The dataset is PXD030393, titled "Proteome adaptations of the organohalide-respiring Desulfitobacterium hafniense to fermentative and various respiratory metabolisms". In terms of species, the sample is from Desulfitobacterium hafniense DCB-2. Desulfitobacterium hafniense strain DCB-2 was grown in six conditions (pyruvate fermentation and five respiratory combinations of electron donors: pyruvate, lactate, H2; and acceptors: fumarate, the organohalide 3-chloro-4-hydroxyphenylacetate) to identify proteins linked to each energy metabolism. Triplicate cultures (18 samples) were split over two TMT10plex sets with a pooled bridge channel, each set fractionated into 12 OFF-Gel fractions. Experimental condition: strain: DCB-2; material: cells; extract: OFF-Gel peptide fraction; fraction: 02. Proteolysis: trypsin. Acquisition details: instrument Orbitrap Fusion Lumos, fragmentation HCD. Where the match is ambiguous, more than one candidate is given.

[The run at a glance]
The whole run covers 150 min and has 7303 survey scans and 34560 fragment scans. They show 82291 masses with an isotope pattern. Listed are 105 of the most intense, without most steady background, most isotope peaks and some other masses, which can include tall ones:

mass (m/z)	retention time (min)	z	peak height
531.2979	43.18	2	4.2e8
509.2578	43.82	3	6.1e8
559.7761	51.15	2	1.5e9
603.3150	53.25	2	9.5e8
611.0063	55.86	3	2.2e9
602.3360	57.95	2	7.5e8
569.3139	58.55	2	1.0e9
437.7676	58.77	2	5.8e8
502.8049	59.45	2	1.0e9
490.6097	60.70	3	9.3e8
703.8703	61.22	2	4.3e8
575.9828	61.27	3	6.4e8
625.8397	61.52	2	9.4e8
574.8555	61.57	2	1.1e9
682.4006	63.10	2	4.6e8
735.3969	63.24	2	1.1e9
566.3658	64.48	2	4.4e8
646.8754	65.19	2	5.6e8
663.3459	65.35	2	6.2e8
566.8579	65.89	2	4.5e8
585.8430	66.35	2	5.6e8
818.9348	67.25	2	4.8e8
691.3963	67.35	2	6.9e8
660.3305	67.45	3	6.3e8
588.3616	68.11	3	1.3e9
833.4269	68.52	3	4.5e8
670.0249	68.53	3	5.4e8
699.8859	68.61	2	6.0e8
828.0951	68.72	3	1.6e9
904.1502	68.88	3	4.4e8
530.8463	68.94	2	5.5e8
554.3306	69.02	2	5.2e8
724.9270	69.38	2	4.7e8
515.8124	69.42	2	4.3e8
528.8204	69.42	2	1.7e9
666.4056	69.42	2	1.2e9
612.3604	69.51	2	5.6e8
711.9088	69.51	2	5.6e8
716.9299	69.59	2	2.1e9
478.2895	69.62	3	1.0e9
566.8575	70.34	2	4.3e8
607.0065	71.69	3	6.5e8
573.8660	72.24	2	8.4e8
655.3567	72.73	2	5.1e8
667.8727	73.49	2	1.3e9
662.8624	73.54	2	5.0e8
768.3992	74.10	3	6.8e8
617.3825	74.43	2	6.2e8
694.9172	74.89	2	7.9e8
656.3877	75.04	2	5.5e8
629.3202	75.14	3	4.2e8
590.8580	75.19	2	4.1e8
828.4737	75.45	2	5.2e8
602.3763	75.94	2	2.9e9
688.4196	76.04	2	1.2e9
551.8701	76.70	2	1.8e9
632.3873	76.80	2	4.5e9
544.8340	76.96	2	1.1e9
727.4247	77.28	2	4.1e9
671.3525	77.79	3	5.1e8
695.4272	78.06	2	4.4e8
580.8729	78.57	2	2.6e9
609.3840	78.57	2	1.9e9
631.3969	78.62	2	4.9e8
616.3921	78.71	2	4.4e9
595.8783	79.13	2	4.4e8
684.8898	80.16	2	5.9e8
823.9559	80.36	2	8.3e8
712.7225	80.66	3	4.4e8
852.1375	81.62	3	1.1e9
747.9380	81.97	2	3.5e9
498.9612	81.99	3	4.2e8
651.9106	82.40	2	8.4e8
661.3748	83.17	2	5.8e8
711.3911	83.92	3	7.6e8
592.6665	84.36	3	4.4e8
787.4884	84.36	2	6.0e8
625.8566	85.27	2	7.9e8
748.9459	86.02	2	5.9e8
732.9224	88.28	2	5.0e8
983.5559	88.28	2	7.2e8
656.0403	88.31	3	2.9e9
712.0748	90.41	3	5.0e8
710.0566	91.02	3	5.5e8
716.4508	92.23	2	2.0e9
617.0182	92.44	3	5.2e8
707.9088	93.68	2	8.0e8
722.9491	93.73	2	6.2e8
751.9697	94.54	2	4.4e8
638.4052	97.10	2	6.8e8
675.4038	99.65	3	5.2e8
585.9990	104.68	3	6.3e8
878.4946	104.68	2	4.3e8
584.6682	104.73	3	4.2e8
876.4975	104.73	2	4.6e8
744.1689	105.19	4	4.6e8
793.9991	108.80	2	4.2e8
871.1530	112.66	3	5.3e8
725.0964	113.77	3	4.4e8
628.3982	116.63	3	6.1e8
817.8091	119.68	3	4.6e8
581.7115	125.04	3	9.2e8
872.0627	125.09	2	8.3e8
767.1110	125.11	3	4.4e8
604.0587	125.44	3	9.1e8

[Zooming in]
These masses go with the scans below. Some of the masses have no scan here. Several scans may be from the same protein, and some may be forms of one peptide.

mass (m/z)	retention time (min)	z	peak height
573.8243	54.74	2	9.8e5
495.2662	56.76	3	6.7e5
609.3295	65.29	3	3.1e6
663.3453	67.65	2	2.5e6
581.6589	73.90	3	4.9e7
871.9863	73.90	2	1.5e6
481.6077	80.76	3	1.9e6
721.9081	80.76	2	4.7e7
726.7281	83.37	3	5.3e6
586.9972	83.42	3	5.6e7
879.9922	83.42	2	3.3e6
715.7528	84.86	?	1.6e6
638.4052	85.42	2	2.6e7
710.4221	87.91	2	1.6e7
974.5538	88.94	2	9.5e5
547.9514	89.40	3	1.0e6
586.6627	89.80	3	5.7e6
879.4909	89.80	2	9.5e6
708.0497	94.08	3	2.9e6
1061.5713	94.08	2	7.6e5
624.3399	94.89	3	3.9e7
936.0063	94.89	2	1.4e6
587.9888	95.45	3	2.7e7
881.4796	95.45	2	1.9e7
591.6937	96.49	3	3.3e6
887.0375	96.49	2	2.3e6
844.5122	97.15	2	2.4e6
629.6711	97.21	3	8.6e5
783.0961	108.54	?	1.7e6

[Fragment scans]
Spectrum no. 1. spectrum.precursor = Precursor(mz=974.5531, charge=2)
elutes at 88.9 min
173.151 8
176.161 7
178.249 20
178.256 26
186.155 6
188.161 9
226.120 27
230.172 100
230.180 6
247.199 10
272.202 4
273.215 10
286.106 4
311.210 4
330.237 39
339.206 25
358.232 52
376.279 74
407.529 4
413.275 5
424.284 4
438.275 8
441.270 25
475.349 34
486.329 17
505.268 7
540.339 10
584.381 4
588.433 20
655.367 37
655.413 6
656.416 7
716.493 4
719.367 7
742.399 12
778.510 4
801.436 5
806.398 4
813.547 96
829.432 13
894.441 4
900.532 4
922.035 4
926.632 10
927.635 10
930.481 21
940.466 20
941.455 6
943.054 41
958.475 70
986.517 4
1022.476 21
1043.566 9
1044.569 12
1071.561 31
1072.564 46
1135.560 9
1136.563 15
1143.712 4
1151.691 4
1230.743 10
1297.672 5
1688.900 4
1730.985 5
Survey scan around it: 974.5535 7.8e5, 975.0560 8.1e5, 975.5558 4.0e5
Peak labels:
230.172 cleaved tag
813.547 y_5
376.279 y_1
958.475 b_7-CH4SO
358.232 b_1
330.237 a_1
655.367 b_4-CH4SO
475.349 y_2
1071.561 b_8-CH4SO
339.206 internal-IPQ
441.270 b_2-CH4SO
1022.476 b_7
588.433 y_3
829.432 b_6-CH4SO
742.399 b_5-CH4SO
540.339 b_3-CH4SO
927.635 y_6 M+1
926.632 y_6
1135.560 b_8
438.275 internal-PQLV
505.268 b_2
719.367 b_4
806.398 b_5
716.493 y_4
Likeliest peptide: [TMT6plex]-QM[Oxidation]VDSSEIPQLVK[TMT6plex]
How sure: 0.99
From: Penicillin-binding protein 1A (Dhaf_0235, B8G0N4)

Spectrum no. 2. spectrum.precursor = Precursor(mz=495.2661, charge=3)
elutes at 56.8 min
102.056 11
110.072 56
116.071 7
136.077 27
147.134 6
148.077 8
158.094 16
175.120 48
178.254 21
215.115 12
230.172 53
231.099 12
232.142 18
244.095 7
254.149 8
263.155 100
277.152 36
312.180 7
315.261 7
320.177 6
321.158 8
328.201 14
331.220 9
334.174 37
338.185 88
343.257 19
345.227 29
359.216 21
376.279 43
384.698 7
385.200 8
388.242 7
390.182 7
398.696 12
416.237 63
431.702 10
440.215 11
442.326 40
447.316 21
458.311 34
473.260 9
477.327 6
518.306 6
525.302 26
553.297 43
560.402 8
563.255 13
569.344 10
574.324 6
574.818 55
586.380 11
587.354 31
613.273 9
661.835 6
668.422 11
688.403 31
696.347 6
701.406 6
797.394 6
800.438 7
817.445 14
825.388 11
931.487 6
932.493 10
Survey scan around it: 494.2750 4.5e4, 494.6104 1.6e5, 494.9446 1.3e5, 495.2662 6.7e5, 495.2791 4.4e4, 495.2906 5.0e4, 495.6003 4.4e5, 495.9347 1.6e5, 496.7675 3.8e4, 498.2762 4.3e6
Peak labels:
416.237 b_2
110.072 imm H
230.172 cleaved tag
175.120 y_1
553.297 b_3
334.174 b_4 2+
277.152 b_3 2+
458.311 y_4
688.403 y_6
587.354 y_5
345.227 y_3
525.302 a_3
359.216 b_1
232.142 y_2
158.094 y_1-NH3
328.201 y_3-NH3
817.445 y_7
231.099 internal-ET
215.115 y_2-NH3
398.696 b_5 2+
102.056 imm E
440.215 b_6-H2O 2+
569.344 y_5-H2O
331.220 a_1
390.182 b_5-NH3 2+
388.242 a_2
244.095 internal-NE
931.487 y_8
Likeliest peptide: [TMT6plex]-EGHNETEILGR
How sure: 0.99
From: Hemerythrin-like domain-containing protein (Dhaf_1168, B8G112)

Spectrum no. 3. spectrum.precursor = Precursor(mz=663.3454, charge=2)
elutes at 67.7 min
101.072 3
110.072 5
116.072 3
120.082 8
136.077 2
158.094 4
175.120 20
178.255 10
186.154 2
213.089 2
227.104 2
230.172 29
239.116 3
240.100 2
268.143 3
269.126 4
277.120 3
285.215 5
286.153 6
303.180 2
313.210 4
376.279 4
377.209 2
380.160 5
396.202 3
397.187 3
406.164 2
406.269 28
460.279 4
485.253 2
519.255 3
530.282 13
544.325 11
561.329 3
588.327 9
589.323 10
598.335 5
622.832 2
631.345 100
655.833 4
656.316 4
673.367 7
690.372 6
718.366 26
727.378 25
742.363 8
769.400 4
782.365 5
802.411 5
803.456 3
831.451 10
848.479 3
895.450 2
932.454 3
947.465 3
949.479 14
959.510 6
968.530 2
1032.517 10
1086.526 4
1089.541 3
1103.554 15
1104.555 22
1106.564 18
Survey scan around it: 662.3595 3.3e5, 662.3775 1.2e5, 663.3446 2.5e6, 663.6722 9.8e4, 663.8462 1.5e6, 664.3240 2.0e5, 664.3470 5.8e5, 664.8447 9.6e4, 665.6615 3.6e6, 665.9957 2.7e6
Peak labels:
631.345 parent-CH4SO 2+
230.172 cleaved tag
718.366 b_4-CH4SO
175.120 y_1
949.479 y_7
544.325 y_4
831.451 b_5-CH4SO
589.323 b_3-CH4SO
120.082 imm F
673.367 y_5
959.510 b_6-CH4SO
286.153 y_2-NH3
782.365 b_4
802.411 y_6
158.094 y_1-NH3
460.279 b_2-CH4SO
101.072 imm Q
932.454 y_7-NH3
895.450 b_5
377.209 b_1
303.180 y_2
Likeliest peptide: [TMT6plex]-M[Oxidation]FEELQQR
How sure: 0.99
From: Oligopeptide/dipeptide ABC transporter, ATPase subunit (Dhaf_3017, B8FZX9)

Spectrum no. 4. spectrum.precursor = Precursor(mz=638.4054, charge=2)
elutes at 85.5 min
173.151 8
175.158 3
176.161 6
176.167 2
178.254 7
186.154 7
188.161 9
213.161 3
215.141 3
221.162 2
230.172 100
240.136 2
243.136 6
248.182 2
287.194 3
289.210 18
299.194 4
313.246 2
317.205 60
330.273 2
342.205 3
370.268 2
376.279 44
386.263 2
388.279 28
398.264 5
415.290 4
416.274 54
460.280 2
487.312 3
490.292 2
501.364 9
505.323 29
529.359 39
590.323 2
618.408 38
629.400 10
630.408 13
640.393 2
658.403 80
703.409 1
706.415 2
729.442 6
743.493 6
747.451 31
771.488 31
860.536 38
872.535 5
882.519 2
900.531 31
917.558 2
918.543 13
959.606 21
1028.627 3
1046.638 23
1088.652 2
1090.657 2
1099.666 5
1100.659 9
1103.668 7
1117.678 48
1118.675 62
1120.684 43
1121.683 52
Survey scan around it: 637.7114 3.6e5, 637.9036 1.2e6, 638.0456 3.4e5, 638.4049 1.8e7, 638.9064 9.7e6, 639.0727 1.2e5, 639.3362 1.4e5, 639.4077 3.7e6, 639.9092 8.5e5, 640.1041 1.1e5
Peak labels:
230.172 cleaved tag
658.403 b_4
317.205 b_1
416.274 b_2
376.279 y_1
529.359 b_3
618.408 y_3
860.536 y_5
771.488 b_5
747.451 y_4
900.531 b_6
505.323 y_2
388.279 a_2
959.606 y_6
289.210 a_1
630.408 a_4
629.400 parent-H2O 2+
501.364 a_3
743.493 a_5
243.136 internal-LE
729.442 y_4-H2O
398.264 b_2-H2O
872.535 a_6
487.312 y_2-H2O
342.205 internal-VLE
215.141 internal-LE-CO
213.161 internal-VL
640.393 b_4-H2O
882.519 b_6-H2O
Likeliest peptide: [TMT6plex]-SVLELEK[TMT6plex]
How sure: 0.99
From: DUF881 domain-containing protein (Dhaf_0148, B8FZD3)

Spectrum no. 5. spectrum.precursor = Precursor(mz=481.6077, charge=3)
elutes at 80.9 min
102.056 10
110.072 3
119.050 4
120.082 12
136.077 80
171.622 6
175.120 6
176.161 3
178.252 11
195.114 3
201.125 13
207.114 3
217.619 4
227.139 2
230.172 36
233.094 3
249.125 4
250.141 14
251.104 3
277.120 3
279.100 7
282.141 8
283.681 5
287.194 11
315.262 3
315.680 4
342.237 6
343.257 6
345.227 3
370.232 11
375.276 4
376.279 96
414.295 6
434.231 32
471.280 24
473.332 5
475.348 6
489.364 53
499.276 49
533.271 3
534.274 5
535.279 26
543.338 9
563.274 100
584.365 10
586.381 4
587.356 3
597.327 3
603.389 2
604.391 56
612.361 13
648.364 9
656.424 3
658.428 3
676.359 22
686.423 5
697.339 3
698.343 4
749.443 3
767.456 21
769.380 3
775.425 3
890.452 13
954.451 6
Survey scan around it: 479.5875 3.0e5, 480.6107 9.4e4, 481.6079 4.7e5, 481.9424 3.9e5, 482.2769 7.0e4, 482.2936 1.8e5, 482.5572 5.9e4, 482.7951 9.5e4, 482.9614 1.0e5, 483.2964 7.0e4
Peak labels:
563.274 b_3
376.279 y_1
136.077 imm Y
604.391 y_3
489.364 y_2
499.276 b_3-CH4SO
230.172 cleaved tag
434.231 b_2
535.279 a_3
676.359 b_4
767.456 y_4
890.452 b_6-CH4SO
612.361 b_4-CH4SO
287.194 b_1
370.232 b_2-CH4SO
102.056 imm E
648.364 a_4
279.100 internal-YD
954.451 b_6
586.381 y_3-H2O
775.425 b_5-CH4SO
251.104 internal-YD-CO
749.443 y_4-H2O
Likeliest peptide: [TMT6plex]-GM[Oxidation]ELYDIK[TMT6plex]
How sure: 0.99
From: phosphoribosylaminoimidazolesuccinocarboxamide synthase (Dhaf_0799, B8FWX6)

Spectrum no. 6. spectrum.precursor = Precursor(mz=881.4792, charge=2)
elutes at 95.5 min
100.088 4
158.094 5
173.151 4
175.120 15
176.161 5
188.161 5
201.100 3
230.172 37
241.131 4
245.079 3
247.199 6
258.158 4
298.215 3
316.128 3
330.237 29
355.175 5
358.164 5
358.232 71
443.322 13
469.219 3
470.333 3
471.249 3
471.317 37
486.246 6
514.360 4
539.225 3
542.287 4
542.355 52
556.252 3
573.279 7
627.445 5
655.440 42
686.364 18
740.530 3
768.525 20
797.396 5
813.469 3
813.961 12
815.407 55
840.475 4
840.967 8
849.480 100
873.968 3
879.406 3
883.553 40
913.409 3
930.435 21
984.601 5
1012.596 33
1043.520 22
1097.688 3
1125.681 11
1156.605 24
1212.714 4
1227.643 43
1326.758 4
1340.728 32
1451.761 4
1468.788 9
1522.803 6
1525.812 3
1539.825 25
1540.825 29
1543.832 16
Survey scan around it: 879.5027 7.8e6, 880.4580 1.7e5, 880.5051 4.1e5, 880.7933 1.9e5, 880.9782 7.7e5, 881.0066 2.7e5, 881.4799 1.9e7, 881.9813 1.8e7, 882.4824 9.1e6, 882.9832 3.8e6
Peak labels:
849.480 parent-CH4SO 2+
358.232 b_1
815.407 y_8-CH4SO
542.355 b_3
1227.643 y_12-CH4SO
655.440 b_4
883.553 b_6
230.172 cleaved tag
471.317 b_2
1012.596 b_7
1340.728 y_13-CH4SO
330.237 a_1
1156.605 y_11-CH4SO
1043.520 y_10-CH4SO
930.435 y_9-CH4SO
768.525 b_5
686.364 y_7-CH4SO
175.120 y_1
443.322 a_2
1125.681 b_8
573.279 y_6-CH4SO
486.246 y_5-CH4SO
358.164 internal-IDE
984.601 a_7
158.094 y_1-NH3
627.445 a_4
1326.758 b_11
258.158 y_2-CH4SO
1212.714 b_9
514.360 a_3
298.215 internal-IAL
1097.688 a_8
471.249 internal-LIDE
316.128 internal-SGGN
740.530 a_5
879.406 y_8
Likeliest peptide: [TMT6plex]-QIALIDEISGGNM[Oxidation]R
How sure: 0.99
From: phosphoribosylaminoimidazolesuccinocarboxamide synthase (Dhaf_0799, B8FWX6)

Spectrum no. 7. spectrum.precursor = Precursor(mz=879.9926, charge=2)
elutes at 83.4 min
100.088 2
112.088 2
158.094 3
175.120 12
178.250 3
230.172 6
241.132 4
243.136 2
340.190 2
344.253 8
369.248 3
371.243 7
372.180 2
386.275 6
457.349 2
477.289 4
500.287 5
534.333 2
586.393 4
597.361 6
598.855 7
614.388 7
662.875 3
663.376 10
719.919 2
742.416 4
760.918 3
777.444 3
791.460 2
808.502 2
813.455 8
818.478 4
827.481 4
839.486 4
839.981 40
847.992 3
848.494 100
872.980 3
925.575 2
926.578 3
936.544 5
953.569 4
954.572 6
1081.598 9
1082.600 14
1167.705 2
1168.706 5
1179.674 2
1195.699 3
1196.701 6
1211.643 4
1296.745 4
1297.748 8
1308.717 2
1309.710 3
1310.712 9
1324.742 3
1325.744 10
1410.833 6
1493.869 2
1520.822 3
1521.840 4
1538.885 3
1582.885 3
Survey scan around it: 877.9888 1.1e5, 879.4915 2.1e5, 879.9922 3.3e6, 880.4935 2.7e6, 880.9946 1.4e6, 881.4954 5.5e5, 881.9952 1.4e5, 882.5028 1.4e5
Peak labels:
175.120 y_1
1081.598 y_9-CH4SO
614.388 b_3
371.243 y_3-CH4SO
386.275 b_1
597.361 b_3-NH3
230.172 cleaved tag
936.544 b_6-NH3
500.287 y_4-CH4SO
953.569 b_6
742.416 y_6-CH4SO
586.393 a_3
477.289 b_6 2+
1296.745 a_9
847.992 parent-CH4SO 2+
662.875 b_9 2+
1195.699 b_8
1309.710 y_11-CH4SO
158.094 y_1-NH3
1324.742 b_9
112.088 imm R-NH3
1167.705 a_8
457.349 a_2
925.575 a_6
Likeliest peptide: [TMT6plex]-RVEPLELEELM[Oxidation]R
How sure: 0.90
From: phosphoribosylaminoimidazolesuccinocarboxamide synthase (Dhaf_0799, B8FWX6)

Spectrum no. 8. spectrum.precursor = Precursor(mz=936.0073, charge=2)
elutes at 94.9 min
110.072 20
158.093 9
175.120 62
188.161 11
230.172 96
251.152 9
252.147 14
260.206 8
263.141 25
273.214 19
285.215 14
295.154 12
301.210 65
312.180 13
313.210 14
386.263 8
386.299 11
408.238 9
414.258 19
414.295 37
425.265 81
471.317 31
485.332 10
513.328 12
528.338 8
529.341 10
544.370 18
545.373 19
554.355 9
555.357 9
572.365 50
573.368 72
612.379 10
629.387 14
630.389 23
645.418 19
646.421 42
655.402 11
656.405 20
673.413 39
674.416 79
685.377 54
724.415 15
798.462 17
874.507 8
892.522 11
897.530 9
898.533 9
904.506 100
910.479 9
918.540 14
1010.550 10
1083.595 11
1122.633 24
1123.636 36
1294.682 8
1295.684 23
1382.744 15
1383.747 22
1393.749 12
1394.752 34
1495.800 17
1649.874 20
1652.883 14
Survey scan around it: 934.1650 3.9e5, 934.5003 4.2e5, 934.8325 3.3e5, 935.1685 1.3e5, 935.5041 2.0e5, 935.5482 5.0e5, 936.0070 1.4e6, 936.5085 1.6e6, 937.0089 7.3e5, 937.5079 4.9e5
Peak labels:
230.172 cleaved tag
425.265 y_3
175.120 y_1
685.377 b_5-CH4SO
1122.633 y_10
1383.747 b_12-CH4SO M+1
110.072 imm H
414.258 b_2-CH4SO
798.462 b_6-CH4SO
1382.744 b_12-CH4SO
724.415 y_6
312.180 y_2
1393.749 y_13
295.154 y_2-NH3
513.328 b_3-CH4SO
1083.595 b_9-CH4SO
910.479 y_8
897.530 b_7-CH4SO
898.533 b_7-CH4SO M+1
408.238 y_3-NH3
158.093 y_1-NH3
1294.682 y_12
Likeliest peptide: [TMT6plex]-M[Oxidation]TVGDIVGEAIDIHR
How sure: 0.99
From: Oligopeptide/dipeptide ABC transporter, ATPase subunit (Dhaf_3017, B8FZX9)

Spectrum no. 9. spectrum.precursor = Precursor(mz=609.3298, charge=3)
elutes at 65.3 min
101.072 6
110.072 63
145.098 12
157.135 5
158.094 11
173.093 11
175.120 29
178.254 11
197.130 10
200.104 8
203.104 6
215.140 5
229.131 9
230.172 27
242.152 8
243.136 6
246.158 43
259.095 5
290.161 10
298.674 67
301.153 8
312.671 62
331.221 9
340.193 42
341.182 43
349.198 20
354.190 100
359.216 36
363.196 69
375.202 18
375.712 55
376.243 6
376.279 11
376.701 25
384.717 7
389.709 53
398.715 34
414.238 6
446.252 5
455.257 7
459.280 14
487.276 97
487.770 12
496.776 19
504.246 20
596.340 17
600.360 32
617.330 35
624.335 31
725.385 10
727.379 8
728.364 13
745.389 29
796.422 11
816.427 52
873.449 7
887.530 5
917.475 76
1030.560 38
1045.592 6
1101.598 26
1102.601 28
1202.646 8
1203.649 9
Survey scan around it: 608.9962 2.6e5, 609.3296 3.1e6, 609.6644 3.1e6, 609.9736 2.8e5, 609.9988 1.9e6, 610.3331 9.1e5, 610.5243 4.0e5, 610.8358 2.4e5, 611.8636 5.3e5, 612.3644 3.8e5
Peak labels:
354.190 b_4-H2O 2+
487.276 b_2
917.475 y_8
363.196 b_4 2+
110.072 imm H
312.671 b_3 2+
389.709 b_5-H2O 2+
816.427 y_7
246.158 y_2
1030.560 y_9
359.216 b_1
617.330 y_5
398.715 b_5 2+
624.335 b_3
745.389 y_6
175.120 y_1
1102.601 y_10 M+1
230.172 cleaved tag
1101.598 y_10
504.246 y_4
496.776 b_7-H2O 2+
375.202 y_3
596.340 a_3
459.280 a_2
728.364 y_6-NH3
145.098 internal-TA-CO
796.422 b_5
173.093 internal-TA
158.094 y_1-NH3
197.130 internal-LT-H2O
725.385 b_4
331.221 a_1
229.131 y_2-NH3
1203.649 y_11 M+1
301.153 internal-TAQ
242.152 internal-QL
200.104 internal-AQ
1202.646 y_11
727.379 y_6-H2O
455.257 b_6 2+
101.072 imm Q
414.238 internal-LTAQ
243.136 internal-LE
215.140 internal-LT
446.252 b_6-H2O 2+
259.095 internal-EE
Likeliest peptide: [TMT6plex]-EQHTALTAQLEEAR
How sure: 0.99
From: DUF881 domain-containing protein (Dhaf_0148, B8FZD3)

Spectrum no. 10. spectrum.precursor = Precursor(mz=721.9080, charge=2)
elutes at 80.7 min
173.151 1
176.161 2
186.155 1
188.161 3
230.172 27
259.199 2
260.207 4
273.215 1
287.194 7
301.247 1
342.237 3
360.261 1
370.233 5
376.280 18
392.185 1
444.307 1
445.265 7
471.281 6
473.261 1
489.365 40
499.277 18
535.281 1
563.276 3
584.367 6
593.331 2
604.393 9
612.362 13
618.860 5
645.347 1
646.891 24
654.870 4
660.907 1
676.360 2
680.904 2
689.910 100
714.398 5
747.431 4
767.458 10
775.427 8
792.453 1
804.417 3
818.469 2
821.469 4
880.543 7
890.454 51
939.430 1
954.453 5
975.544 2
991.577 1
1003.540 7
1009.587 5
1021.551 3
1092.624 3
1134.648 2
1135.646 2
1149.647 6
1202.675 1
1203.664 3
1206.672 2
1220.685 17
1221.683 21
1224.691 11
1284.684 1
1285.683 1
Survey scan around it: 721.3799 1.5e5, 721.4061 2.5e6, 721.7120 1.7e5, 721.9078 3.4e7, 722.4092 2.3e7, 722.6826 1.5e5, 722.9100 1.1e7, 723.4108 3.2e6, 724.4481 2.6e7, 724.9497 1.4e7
The same neutral mass as scan 5, at another charge and at about the same time. Recurring here: that scan's b_1, b_3, b_4, b_6, y_1, y_2, y_3 and y_4.
Peak labels:
689.910 parent-CH4SO 2+
890.454 b_6-CH4SO
489.365 y_2
230.172 cleaved tag
376.280 y_1
499.277 b_3-CH4SO
612.362 b_4-CH4SO
767.458 y_4
604.393 y_3
775.427 b_5-CH4SO
1003.540 b_7-CH4SO
880.543 y_5
287.194 b_1
1009.587 y_6
954.453 b_6
370.233 b_2-CH4SO
563.276 b_3
1092.624 y_7-CH4SO
259.199 a_1
676.360 b_4
392.185 internal-LYD
535.281 a_3
991.577 y_6-H2O
Likeliest peptide: [TMT6plex]-GM[Oxidation]ELYDIK[TMT6plex]
How sure: 0.99
From: phosphoribosylaminoimidazolesuccinocarboxamide synthase (Dhaf_0799, B8FWX6)

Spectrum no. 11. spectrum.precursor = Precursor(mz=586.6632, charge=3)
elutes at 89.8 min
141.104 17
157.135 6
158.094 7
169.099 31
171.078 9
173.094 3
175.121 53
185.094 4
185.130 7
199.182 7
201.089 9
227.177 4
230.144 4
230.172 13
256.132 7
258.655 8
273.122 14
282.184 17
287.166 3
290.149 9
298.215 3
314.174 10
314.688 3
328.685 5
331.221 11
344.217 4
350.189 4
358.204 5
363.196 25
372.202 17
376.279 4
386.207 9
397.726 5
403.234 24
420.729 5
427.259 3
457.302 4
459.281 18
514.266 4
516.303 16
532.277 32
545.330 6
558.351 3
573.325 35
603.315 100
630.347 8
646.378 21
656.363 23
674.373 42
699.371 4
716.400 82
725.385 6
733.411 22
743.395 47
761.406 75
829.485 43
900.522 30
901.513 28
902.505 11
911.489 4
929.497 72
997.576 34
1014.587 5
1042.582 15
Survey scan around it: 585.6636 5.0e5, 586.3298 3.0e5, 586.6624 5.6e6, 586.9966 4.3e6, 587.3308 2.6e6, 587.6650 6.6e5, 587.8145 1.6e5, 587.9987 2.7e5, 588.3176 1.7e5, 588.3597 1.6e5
Peak labels:
603.315 y_5
716.400 y_6
761.406 b_6
929.497 b_8
175.121 y_1
743.395 b_6-H2O
829.485 y_7
674.373 b_5
573.325 b_4
997.576 y_9
532.277 y_4
169.099 internal-PA
900.522 y_8
403.234 y_3
656.363 b_5-H2O
733.411 a_6
646.378 a_5
459.281 b_2
141.104 internal-PA-CO
282.184 internal-PAL
516.303 b_3
1042.582 b_9
273.122 y_2-NH3
230.172 cleaved tag
331.221 b_1
314.174 internal-LAE
386.207 y_3-NH3
201.089 internal-AE
290.149 y_2
199.182 internal-LL-CO
185.130 internal-AL
256.132 internal-SPA
158.094 y_1-NH3
545.330 a_4
157.135 internal-AL-CO
1014.587 a_9
699.371 y_6-NH3
227.177 internal-LL
911.489 b_8-H2O
514.266 y_4-H2O
185.094 internal-SP
350.189 y_6-NH3 2+
427.259 internal-LLAE
298.215 internal-ALL
173.094 internal-AE-CO
Likeliest peptide: [TMT6plex]-TQGGTSPALLAELDR
How sure: 0.99
From: DUF881 domain-containing protein (Dhaf_0148, B8FZD3)

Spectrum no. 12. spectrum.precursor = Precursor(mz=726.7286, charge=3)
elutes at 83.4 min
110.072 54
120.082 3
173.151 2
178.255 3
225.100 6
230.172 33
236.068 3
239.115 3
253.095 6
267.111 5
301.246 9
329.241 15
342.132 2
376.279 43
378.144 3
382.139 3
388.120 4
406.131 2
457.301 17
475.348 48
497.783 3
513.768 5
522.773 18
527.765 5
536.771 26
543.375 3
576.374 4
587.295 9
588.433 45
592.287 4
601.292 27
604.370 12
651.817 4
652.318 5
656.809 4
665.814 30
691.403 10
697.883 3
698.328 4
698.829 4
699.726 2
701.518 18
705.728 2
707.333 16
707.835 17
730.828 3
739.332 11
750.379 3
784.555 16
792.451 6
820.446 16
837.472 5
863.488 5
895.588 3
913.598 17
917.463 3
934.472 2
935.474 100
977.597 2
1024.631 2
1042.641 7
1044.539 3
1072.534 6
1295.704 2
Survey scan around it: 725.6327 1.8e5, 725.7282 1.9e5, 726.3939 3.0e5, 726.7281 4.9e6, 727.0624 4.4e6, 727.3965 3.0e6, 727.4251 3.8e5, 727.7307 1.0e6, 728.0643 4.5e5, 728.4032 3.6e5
Peak labels:
935.474 b_6
110.072 imm H
475.348 y_2
588.433 y_3
376.279 y_1
230.172 cleaved tag
665.814 b_9 2+
601.292 b_8 2+
536.771 b_7 2+
701.518 y_4
457.301 b_2
913.598 y_6-CH4SO
820.446 b_5
784.555 y_5-CH4SO
329.241 b_1
604.370 b_3
739.332 b_10 2+
691.403 b_4
301.246 a_1
1042.641 y_7-CH4SO
1072.534 b_7
253.095 internal-DH
792.451 a_5
225.100 internal-DH-CO
267.111 internal-HE
527.765 b_7-H2O 2+
592.287 b_8-H2O 2+
656.809 b_9-H2O 2+
388.120 internal-EEM[Oxidation]-H2O
576.374 a_3
382.139 internal-EDH
917.463 b_6-H2O
1044.539 a_7
239.115 internal-HE-CO
120.082 imm F
977.597 y_6
406.131 internal-EEM[Oxidation]
Likeliest peptide: [TMT6plex]-VQFSEDHEEM[Oxidation]IIVK[TMT6plex]
How sure: 0.99
From: GTP cyclohydrolase 1 (folE, B8FYT0)

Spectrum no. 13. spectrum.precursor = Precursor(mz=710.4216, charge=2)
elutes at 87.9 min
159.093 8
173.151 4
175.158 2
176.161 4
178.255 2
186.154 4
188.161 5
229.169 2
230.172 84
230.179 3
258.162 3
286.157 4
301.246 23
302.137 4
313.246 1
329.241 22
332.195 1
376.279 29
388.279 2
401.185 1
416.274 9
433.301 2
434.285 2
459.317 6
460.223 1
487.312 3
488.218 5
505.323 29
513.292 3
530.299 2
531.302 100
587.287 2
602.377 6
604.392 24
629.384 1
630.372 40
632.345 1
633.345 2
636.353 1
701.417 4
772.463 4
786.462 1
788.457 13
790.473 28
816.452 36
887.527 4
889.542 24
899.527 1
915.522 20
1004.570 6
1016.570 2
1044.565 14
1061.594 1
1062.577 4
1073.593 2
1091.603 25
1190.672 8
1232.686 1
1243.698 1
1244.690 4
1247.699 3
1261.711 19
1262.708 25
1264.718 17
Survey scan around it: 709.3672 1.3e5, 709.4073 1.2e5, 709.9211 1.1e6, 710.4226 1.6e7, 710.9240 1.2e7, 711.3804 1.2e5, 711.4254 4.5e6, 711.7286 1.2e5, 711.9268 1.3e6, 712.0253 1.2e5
Peak labels:
531.302 b_3
230.172 cleaved tag
630.372 b_4
816.452 b_5
505.323 y_2
376.279 y_1
790.473 y_4
1091.603 y_7
889.542 y_5
604.392 y_3
301.246 a_1
329.241 b_1
915.522 b_6
1044.565 b_7
788.457 a_5
416.274 b_2
159.093 imm W
602.377 a_4
1004.570 y_6
488.218 internal-SDVW
302.137 internal-SDV
701.417 parent-H2O 2+
286.157 internal-VW
772.463 y_4-H2O
887.527 a_6
513.292 b_3-H2O
258.162 internal-VW-CO
487.312 y_2-H2O
388.279 a_2
1073.593 y_7-H2O
1016.570 a_7
401.185 internal-DVW
Likeliest peptide: [TMT6plex]-VSDVWVEK[TMT6plex]
How sure: 0.99
From: Penicillin-binding protein 1A (Dhaf_0235, B8G0N4)

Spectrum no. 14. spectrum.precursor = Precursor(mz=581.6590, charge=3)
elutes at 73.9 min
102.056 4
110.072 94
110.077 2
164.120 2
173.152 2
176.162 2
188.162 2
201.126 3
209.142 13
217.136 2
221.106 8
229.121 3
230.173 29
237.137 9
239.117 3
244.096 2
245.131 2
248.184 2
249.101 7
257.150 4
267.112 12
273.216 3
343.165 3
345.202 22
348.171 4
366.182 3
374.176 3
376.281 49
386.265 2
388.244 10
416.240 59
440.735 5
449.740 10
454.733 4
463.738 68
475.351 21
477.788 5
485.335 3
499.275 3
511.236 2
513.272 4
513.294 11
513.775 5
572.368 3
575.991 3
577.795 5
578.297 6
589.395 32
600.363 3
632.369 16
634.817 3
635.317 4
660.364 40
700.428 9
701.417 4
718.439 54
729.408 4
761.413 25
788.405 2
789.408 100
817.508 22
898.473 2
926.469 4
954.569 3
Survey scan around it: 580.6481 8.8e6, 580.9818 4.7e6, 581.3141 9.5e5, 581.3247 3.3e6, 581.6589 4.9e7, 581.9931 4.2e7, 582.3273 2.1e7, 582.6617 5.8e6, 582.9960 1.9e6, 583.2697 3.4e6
Peak labels:
789.408 b_5
110.072 imm H
463.738 b_6 2+
416.240 b_2
718.439 y_4
376.281 y_1
660.364 b_4
589.395 y_3
230.173 cleaved tag
761.413 a_5
345.202 b_1
817.508 y_5
475.351 y_2
632.369 a_4
209.142 internal-HV-CO
267.112 internal-EH
513.294 b_3
388.244 a_2
700.428 y_4-H2O
237.137 internal-HV
249.101 internal-EH-H2O
578.297 b_8 2+ M+1
577.795 b_8 2+
477.788 y_6 2+
926.469 b_6
701.417 y_4-NH3
348.171 internal-EHV-H2O
635.317 b_9 2+ M+1
454.733 b_6-H2O 2+
102.056 imm E
513.272 b_7 2+
572.368 y_3-NH3
366.182 internal-EHV
201.126 internal-VE-CO
229.121 internal-VE
343.165 internal-VEN
634.817 b_9 2+
374.176 internal-PFE
239.117 internal-EH-CO
575.991 parent-NH3 3+
954.569 y_6
898.473 a_6
511.236 internal-PFEH
217.136 internal-PF-CO
245.131 internal-PF
244.096 internal-EN
Likeliest peptide: [TMT6plex]-DAPFEHVENVK[TMT6plex]
How sure: 0.99
From: Penicillin-binding protein 1A (Dhaf_0235, B8G0N4)

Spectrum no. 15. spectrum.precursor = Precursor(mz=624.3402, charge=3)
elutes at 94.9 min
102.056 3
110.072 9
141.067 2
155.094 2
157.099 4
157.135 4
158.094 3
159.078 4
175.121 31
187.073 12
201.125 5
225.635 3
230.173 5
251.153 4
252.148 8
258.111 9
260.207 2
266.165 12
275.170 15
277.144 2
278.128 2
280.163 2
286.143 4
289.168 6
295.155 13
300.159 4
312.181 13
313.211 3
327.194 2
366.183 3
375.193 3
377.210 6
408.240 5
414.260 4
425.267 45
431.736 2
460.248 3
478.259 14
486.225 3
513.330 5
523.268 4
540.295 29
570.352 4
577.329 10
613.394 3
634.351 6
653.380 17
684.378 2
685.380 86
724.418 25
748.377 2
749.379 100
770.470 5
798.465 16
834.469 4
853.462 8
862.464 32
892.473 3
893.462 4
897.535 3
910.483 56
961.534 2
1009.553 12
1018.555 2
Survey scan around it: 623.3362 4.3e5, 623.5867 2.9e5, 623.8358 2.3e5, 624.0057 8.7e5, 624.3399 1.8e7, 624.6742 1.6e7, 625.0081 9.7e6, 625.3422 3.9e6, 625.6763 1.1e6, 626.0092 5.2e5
Same neutral mass as scan 8, at another charge and at about the same time. The peaks in common include that scan's y_1, y_2, y_3, y_6 and y_8.
Peak labels:
749.379 b_5
685.380 b_5-CH4SO
910.483 y_8
425.267 y_3
862.464 b_6
175.121 y_1
540.295 y_4
724.418 y_6
653.380 y_5
798.465 b_6-CH4SO
478.259 b_2
295.155 y_2-NH3
312.181 y_2
1009.553 y_9
187.073 internal-GE
577.329 b_3
110.072 imm H
258.111 internal-GEA
853.462 y_7
377.210 b_1
634.351 b_4
230.173 cleaved tag
408.240 y_3-NH3
201.125 internal-TV
513.330 b_3-CH4SO
523.268 y_4-NH3
414.260 b_2-CH4SO
159.078 internal-GE-CO
893.462 y_8-NH3
251.153 internal-IH
570.352 b_4-CH4SO
300.159 internal-AID
286.143 internal-GDI
834.469 a_6
157.099 internal-VG
897.535 b_7-CH4SO
158.094 y_1-NH3
102.056 imm E
892.473 y_8-H2O
366.183 internal-DIH
460.248 b_2-H2O
961.534 b_7
1018.555 b_8
327.194 y_5 2+
Likeliest peptide: [TMT6plex]-M[Oxidation]TVGDIVGEAIDIHR
How sure: 0.99
From: Oligopeptide/dipeptide ABC transporter, ATPase subunit (Dhaf_3017, B8FZX9)

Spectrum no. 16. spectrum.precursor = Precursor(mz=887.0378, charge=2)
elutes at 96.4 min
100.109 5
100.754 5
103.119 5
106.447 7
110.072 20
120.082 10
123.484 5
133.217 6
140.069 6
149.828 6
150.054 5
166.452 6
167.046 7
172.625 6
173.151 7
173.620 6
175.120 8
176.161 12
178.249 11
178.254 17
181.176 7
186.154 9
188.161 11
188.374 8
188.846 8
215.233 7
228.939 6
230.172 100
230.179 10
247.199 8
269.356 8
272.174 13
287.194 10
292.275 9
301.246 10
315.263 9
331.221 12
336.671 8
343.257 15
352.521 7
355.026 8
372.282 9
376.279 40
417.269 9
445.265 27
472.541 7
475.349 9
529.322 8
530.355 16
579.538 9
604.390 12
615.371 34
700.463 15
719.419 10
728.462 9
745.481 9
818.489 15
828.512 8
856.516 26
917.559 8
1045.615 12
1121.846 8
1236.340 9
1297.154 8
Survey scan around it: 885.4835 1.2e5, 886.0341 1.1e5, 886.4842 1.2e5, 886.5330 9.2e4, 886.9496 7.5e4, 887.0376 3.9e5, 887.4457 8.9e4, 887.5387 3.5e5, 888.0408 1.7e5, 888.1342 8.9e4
Peak labels:
230.172 cleaved tag
376.279 y_1
615.371 b_4
445.265 b_2
856.516 b_6
530.355 a_3
700.463 a_5
818.489 y_5
604.390 y_3
1045.615 y_7
331.221 b_1
719.419 y_4
475.349 y_2
417.269 a_2
728.462 b_5
917.559 y_6
Likeliest peptide: [TMT6plex]-TNLGIQVVDEVK[TMT6plex]
How sure: 0.99
From: Sporulation initiation inhibitor protein Soj (Dhaf_4954, B8G0L0)

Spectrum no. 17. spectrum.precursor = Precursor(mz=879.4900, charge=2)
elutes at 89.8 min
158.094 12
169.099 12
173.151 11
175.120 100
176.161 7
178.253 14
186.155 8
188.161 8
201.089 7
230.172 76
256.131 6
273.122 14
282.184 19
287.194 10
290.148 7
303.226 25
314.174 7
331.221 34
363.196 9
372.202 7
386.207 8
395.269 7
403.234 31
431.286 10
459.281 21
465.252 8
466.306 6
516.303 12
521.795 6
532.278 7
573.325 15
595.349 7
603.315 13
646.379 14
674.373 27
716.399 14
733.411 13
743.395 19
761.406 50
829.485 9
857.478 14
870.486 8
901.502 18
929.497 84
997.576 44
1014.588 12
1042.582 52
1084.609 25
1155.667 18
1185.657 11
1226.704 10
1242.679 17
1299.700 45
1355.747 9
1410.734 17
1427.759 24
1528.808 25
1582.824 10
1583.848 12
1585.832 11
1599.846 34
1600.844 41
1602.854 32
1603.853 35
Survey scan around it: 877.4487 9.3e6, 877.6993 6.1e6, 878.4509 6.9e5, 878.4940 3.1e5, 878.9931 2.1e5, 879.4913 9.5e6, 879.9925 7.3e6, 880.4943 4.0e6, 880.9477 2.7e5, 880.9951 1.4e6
Same neutral mass as scan 11, at another charge and at about the same time. Shared peaks include scan 11's y_1, y_2, y_3, y_4, y_5, y_6, y_7 and y_9.
Peak labels:
175.120 y_1
929.497 b_8
230.172 cleaved tag
1042.582 b_9
761.406 b_6
1299.700 y_13
997.576 y_9
331.221 b_1
403.234 y_3
674.373 b_5
1084.609 y_10
303.226 a_1
1427.759 y_14
459.281 b_2
282.184 internal-PAL
743.395 b_6-H2O
1155.667 b_10
901.502 a_8
1410.734 y_14-NH3
1242.679 y_12
573.325 b_4
646.379 a_5
273.122 y_2-NH3
716.399 y_6
733.411 a_6
603.315 y_5
169.099 internal-PA
1014.588 a_9
516.303 b_3
1583.848 b_14
158.094 y_1-NH3
1185.657 y_11
1226.704 b_11
431.286 a_2
1355.747 b_12
829.485 y_7
870.486 parent-H2O 2+
386.207 y_3-NH3
532.278 y_4
201.089 internal-AE
395.269 internal-PALL
314.174 internal-LAE
595.349 internal-PALLAE
290.148 y_2
256.131 internal-SPA
466.306 internal-PALLA
Likeliest peptide: [TMT6plex]-TQGGTSPALLAELDR
How sure: 0.99
From: DUF881 domain-containing protein (Dhaf_0148, B8FZD3)

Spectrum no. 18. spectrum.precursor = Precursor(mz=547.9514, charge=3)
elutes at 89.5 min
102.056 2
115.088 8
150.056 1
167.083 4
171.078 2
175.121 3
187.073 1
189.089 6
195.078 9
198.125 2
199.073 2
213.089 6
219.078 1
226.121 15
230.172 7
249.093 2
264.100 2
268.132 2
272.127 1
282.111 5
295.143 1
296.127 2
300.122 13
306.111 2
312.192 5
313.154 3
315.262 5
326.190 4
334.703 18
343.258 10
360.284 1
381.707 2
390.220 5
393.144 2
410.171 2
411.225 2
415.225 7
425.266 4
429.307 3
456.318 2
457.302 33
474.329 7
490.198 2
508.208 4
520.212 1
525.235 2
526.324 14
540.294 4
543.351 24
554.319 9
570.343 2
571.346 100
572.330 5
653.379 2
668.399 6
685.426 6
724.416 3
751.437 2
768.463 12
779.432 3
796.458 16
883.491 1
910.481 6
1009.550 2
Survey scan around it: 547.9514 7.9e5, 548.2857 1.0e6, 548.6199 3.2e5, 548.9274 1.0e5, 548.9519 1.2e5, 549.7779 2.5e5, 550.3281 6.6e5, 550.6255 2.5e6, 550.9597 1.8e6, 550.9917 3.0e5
Against scan 15, the neutral mass is about 229.17 Da lighter. Shared peaks include that scan's y_1, y_3, y_4, y_5, y_6, y_8 and y_9. Moved by the same mass: scan 15's b_2 to 249.093, b_5 to 520.212.
Peak labels:
910.481 y_8
540.294 y_4
425.266 y_3
175.121 y_1
724.416 y_6
653.379 y_5
102.056 imm E
249.093 b_2
1009.550 y_9
520.212 b_5
Likeliest peptide: M[Oxidation]TVGDIVGEAIDIHR
How sure: 0.90
From: Oligopeptide/dipeptide ABC transporter, ATPase subunit (Dhaf_3017, B8FZX9)

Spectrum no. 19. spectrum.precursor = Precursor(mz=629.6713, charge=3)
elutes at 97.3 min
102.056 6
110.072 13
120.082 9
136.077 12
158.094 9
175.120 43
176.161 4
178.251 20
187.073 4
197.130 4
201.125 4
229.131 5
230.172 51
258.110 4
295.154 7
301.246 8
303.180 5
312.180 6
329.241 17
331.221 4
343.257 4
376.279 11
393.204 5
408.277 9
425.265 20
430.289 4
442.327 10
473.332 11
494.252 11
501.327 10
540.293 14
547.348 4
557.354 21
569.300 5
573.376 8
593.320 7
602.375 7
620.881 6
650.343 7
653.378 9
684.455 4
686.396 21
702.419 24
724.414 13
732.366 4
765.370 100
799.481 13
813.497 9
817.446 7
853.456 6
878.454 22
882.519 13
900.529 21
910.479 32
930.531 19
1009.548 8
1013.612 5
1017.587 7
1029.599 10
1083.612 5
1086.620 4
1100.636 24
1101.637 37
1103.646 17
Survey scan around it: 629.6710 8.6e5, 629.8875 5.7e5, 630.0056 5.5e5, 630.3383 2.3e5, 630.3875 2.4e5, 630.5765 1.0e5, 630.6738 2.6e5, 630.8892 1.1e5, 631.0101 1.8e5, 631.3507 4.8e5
Compared with scan 8, this peptide measures about 15.99 Da heavier. Shared peaks include scan 8's y_1, y_2, y_3, y_6 and y_8.
Peak labels:
765.370 b_5
230.172 cleaved tag
175.120 y_1
910.479 y_8
878.454 b_6
425.265 y_3
540.293 y_4
724.414 y_6
110.072 imm H
494.252 b_2
653.378 y_5
158.094 y_1-NH3
1009.548 y_9
650.343 b_4
295.154 y_2-NH3
593.320 b_3
853.456 y_7
312.180 y_2
102.056 imm E
393.204 b_1
258.110 internal-GEA
Likeliest peptide: [TMT6plex]-M[Dioxidation]TVGDIVGEAIDIHR
How sure: 0.90
From: Oligopeptide/dipeptide ABC transporter, ATPase subunit (Dhaf_3017, B8FZX9)

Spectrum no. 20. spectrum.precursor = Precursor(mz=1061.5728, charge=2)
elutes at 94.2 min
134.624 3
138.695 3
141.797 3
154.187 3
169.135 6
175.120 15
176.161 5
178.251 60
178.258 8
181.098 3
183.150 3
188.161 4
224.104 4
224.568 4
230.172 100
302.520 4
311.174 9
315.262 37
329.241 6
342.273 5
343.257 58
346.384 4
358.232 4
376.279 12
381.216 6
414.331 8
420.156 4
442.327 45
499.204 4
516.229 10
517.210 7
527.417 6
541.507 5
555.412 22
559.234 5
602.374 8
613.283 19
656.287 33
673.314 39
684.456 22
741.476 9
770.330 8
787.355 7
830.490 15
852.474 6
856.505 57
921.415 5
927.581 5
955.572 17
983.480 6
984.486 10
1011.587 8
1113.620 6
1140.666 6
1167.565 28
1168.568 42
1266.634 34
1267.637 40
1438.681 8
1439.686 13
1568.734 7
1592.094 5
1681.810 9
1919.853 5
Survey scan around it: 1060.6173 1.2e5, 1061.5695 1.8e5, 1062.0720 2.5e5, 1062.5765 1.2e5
Peak labels:
230.172 cleaved tag
343.257 b_1
856.505 b_6
442.327 b_2
1267.637 y_12 M+1
673.314 y_6
315.262 a_1
1266.634 y_12
656.287 y_6-NH3
1167.565 y_11
555.412 b_3
684.456 b_4
955.572 b_7
175.120 y_1
1439.686 y_14 M+1
741.476 b_5
311.174 internal-PVN
414.331 a_2
1438.681 y_14
770.330 y_7-NH3
787.355 y_7
527.417 a_3
381.216 internal-VPSP
983.480 y_9
927.581 a_7
559.234 y_5-NH3
499.204 internal-PPSGC[Carbamidomethyl]
Likeliest peptide: [TMT6plex]-IVLEGDVPSPVNPPSGC[Carbamidomethyl]R
How sure: 0.99
From: Oligopeptide/dipeptide ABC transporter, ATPase subunit (Dhaf_3017, B8FZX9)

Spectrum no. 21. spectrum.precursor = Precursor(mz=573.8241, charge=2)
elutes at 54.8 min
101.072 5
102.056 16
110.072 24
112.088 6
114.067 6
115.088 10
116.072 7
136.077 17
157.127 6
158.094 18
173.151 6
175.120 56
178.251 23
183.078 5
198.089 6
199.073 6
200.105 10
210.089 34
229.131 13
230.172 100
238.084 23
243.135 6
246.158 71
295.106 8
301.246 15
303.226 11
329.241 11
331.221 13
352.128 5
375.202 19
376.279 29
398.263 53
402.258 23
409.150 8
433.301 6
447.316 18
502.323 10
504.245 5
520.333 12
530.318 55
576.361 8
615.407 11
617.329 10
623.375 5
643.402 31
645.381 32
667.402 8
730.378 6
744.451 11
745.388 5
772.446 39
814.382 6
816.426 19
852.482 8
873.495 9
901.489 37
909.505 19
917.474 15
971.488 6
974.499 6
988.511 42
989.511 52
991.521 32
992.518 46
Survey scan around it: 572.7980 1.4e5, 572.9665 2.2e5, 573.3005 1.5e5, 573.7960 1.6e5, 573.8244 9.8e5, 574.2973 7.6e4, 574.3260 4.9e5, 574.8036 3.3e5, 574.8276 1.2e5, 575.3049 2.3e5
Relative to scan 9, the neutral mass is about 679.33 Da lighter. Recurring here: that scan's y_1, y_2, y_3, y_4, y_5, y_6 and y_7.
Peak labels:
230.172 cleaved tag
246.158 y_2
175.120 y_1
530.318 b_3
772.446 b_5
901.489 b_6
643.402 b_4
402.258 b_2
816.426 y_7
375.202 y_3
158.094 y_1-NH3
102.056 imm E
331.221 b_1
229.131 y_2-NH3
303.226 a_1
615.407 a_4
744.451 a_5
617.329 y_5
502.323 a_3
873.495 a_6
112.088 imm R-NH3
745.388 y_6
101.072 imm Q
504.245 y_4
Likeliest peptide: [TMT6plex]-TAQLEEAR
How sure: 0.99
From: DUF881 domain-containing protein (Dhaf_0148, B8FZD3)

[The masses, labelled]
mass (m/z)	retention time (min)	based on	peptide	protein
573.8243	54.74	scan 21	[TMT6plex]-TAQLEEAR	DUF881 domain-containing protein (B8FZD3)
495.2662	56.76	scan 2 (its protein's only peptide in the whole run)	[TMT6plex]-EGHNETEILGR	Hemerythrin-like domain-containing protein (B8G112) (rests on one peptide)
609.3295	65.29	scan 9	[TMT6plex]-EQHTALTAQLEEAR	DUF881 domain-containing protein (B8FZD3)
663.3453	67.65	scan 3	[TMT6plex]-M[Oxidation]FEELQQR	Oligopeptide/dipeptide ABC transporter, ATPase subunit (B8FZX9)
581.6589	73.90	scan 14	[TMT6plex]-DAPFEHVENVK[TMT6plex]	Penicillin-binding protein 1A (B8G0N4)
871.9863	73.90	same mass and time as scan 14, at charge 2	[TMT6plex]-DAPFEHVENVK[TMT6plex]	Penicillin-binding protein 1A (B8G0N4)
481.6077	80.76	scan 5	[TMT6plex]-GM[Oxidation]ELYDIK[TMT6plex]	phosphoribosylaminoimidazolesuccinocarboxamide synthase (B8FWX6)
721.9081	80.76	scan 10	[TMT6plex]-GM[Oxidation]ELYDIK[TMT6plex]	phosphoribosylaminoimidazolesuccinocarboxamide synthase (B8FWX6)
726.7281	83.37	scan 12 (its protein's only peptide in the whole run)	[TMT6plex]-VQFSEDHEEM[Oxidation]IIVK[TMT6plex]	folE (rests on one peptide)
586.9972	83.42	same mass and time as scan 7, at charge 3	[TMT6plex]-RVEPLELEELM[Oxidation]R	phosphoribosylaminoimidazolesuccinocarboxamide synthase (B8FWX6)
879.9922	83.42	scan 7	[TMT6plex]-RVEPLELEELM[Oxidation]R	phosphoribosylaminoimidazolesuccinocarboxamide synthase (B8FWX6)
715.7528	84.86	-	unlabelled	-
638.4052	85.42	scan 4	[TMT6plex]-SVLELEK[TMT6plex]	DUF881 domain-containing protein (B8FZD3)
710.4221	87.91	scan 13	[TMT6plex]-VSDVWVEK[TMT6plex]	Penicillin-binding protein 1A (B8G0N4)
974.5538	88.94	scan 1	[TMT6plex]-QM[Oxidation]VDSSEIPQLVK[TMT6plex]	Penicillin-binding protein 1A (B8G0N4)
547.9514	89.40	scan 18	M[Oxidation]TVGDIVGEAIDIHR	Oligopeptide/dipeptide ABC transporter, ATPase subunit (B8FZX9)
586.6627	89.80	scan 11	[TMT6plex]-TQGGTSPALLAELDR	DUF881 domain-containing protein (B8FZD3)
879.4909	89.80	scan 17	[TMT6plex]-TQGGTSPALLAELDR	DUF881 domain-containing protein (B8FZD3)
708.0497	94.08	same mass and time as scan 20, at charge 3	[TMT6plex]-IVLEGDVPSPVNPPSGC[Carbamidomethyl]R	Oligopeptide/dipeptide ABC transporter, ATPase subunit (B8FZX9)
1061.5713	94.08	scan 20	[TMT6plex]-IVLEGDVPSPVNPPSGC[Carbamidomethyl]R	Oligopeptide/dipeptide ABC transporter, ATPase subunit (B8FZX9)
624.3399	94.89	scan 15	[TMT6plex]-M[Oxidation]TVGDIVGEAIDIHR	Oligopeptide/dipeptide ABC transporter, ATPase subunit (B8FZX9)
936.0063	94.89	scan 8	[TMT6plex]-M[Oxidation]TVGDIVGEAIDIHR	Oligopeptide/dipeptide ABC transporter, ATPase subunit (B8FZX9)
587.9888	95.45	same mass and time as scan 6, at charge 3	[TMT6plex]-QIALIDEISGGNM[Oxidation]R	phosphoribosylaminoimidazolesuccinocarboxamide synthase (B8FWX6)
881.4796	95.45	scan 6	[TMT6plex]-QIALIDEISGGNM[Oxidation]R	phosphoribosylaminoimidazolesuccinocarboxamide synthase (B8FWX6)
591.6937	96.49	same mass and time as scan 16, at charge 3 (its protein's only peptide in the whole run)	[TMT6plex]-TNLGIQVVDEVK[TMT6plex]	Sporulation initiation inhibitor protein Soj (B8G0L0) (rests on one peptide)
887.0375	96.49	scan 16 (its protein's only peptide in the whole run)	[TMT6plex]-TNLGIQVVDEVK[TMT6plex]	Sporulation initiation inhibitor protein Soj (B8G0L0) (rests on one peptide)
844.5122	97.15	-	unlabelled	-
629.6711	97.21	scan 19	[TMT6plex]-M[Dioxidation]TVGDIVGEAIDIHR	Oligopeptide/dipeptide ABC transporter, ATPase subunit (B8FZX9)
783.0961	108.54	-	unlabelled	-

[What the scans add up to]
- Scans 1, 13 and 14: 3 peptides of Penicillin-binding protein 1A (Dhaf_0235, B8G0N4). These scans cover residues 86-98, 266-276 and 703-710 of its 880 residues.
- Scans 3, 8, 15, 18, 19 and 20: 3 peptides of Oligopeptide/dipeptide ABC transporter, ATPase subunit (Dhaf_3017, B8FZX9). These scans cover residues 108-122, 196-203 and 272-289 of its 326 residues.
- Scans 4, 9, 11, 17 and 21: 4 peptides of DUF881 domain-containing protein (Dhaf_0148, B8FZD3). These scans cover residues 30-36 and 61-89 of its 230 residues.
- Scans 5, 6, 7 and 10: 3 peptides of phosphoribosylaminoimidazolesuccinocarboxamide synthase (Dhaf_0799, B8FWX6). These scans cover residues 177-184, 195-208 and 215-226 of its 226 residues.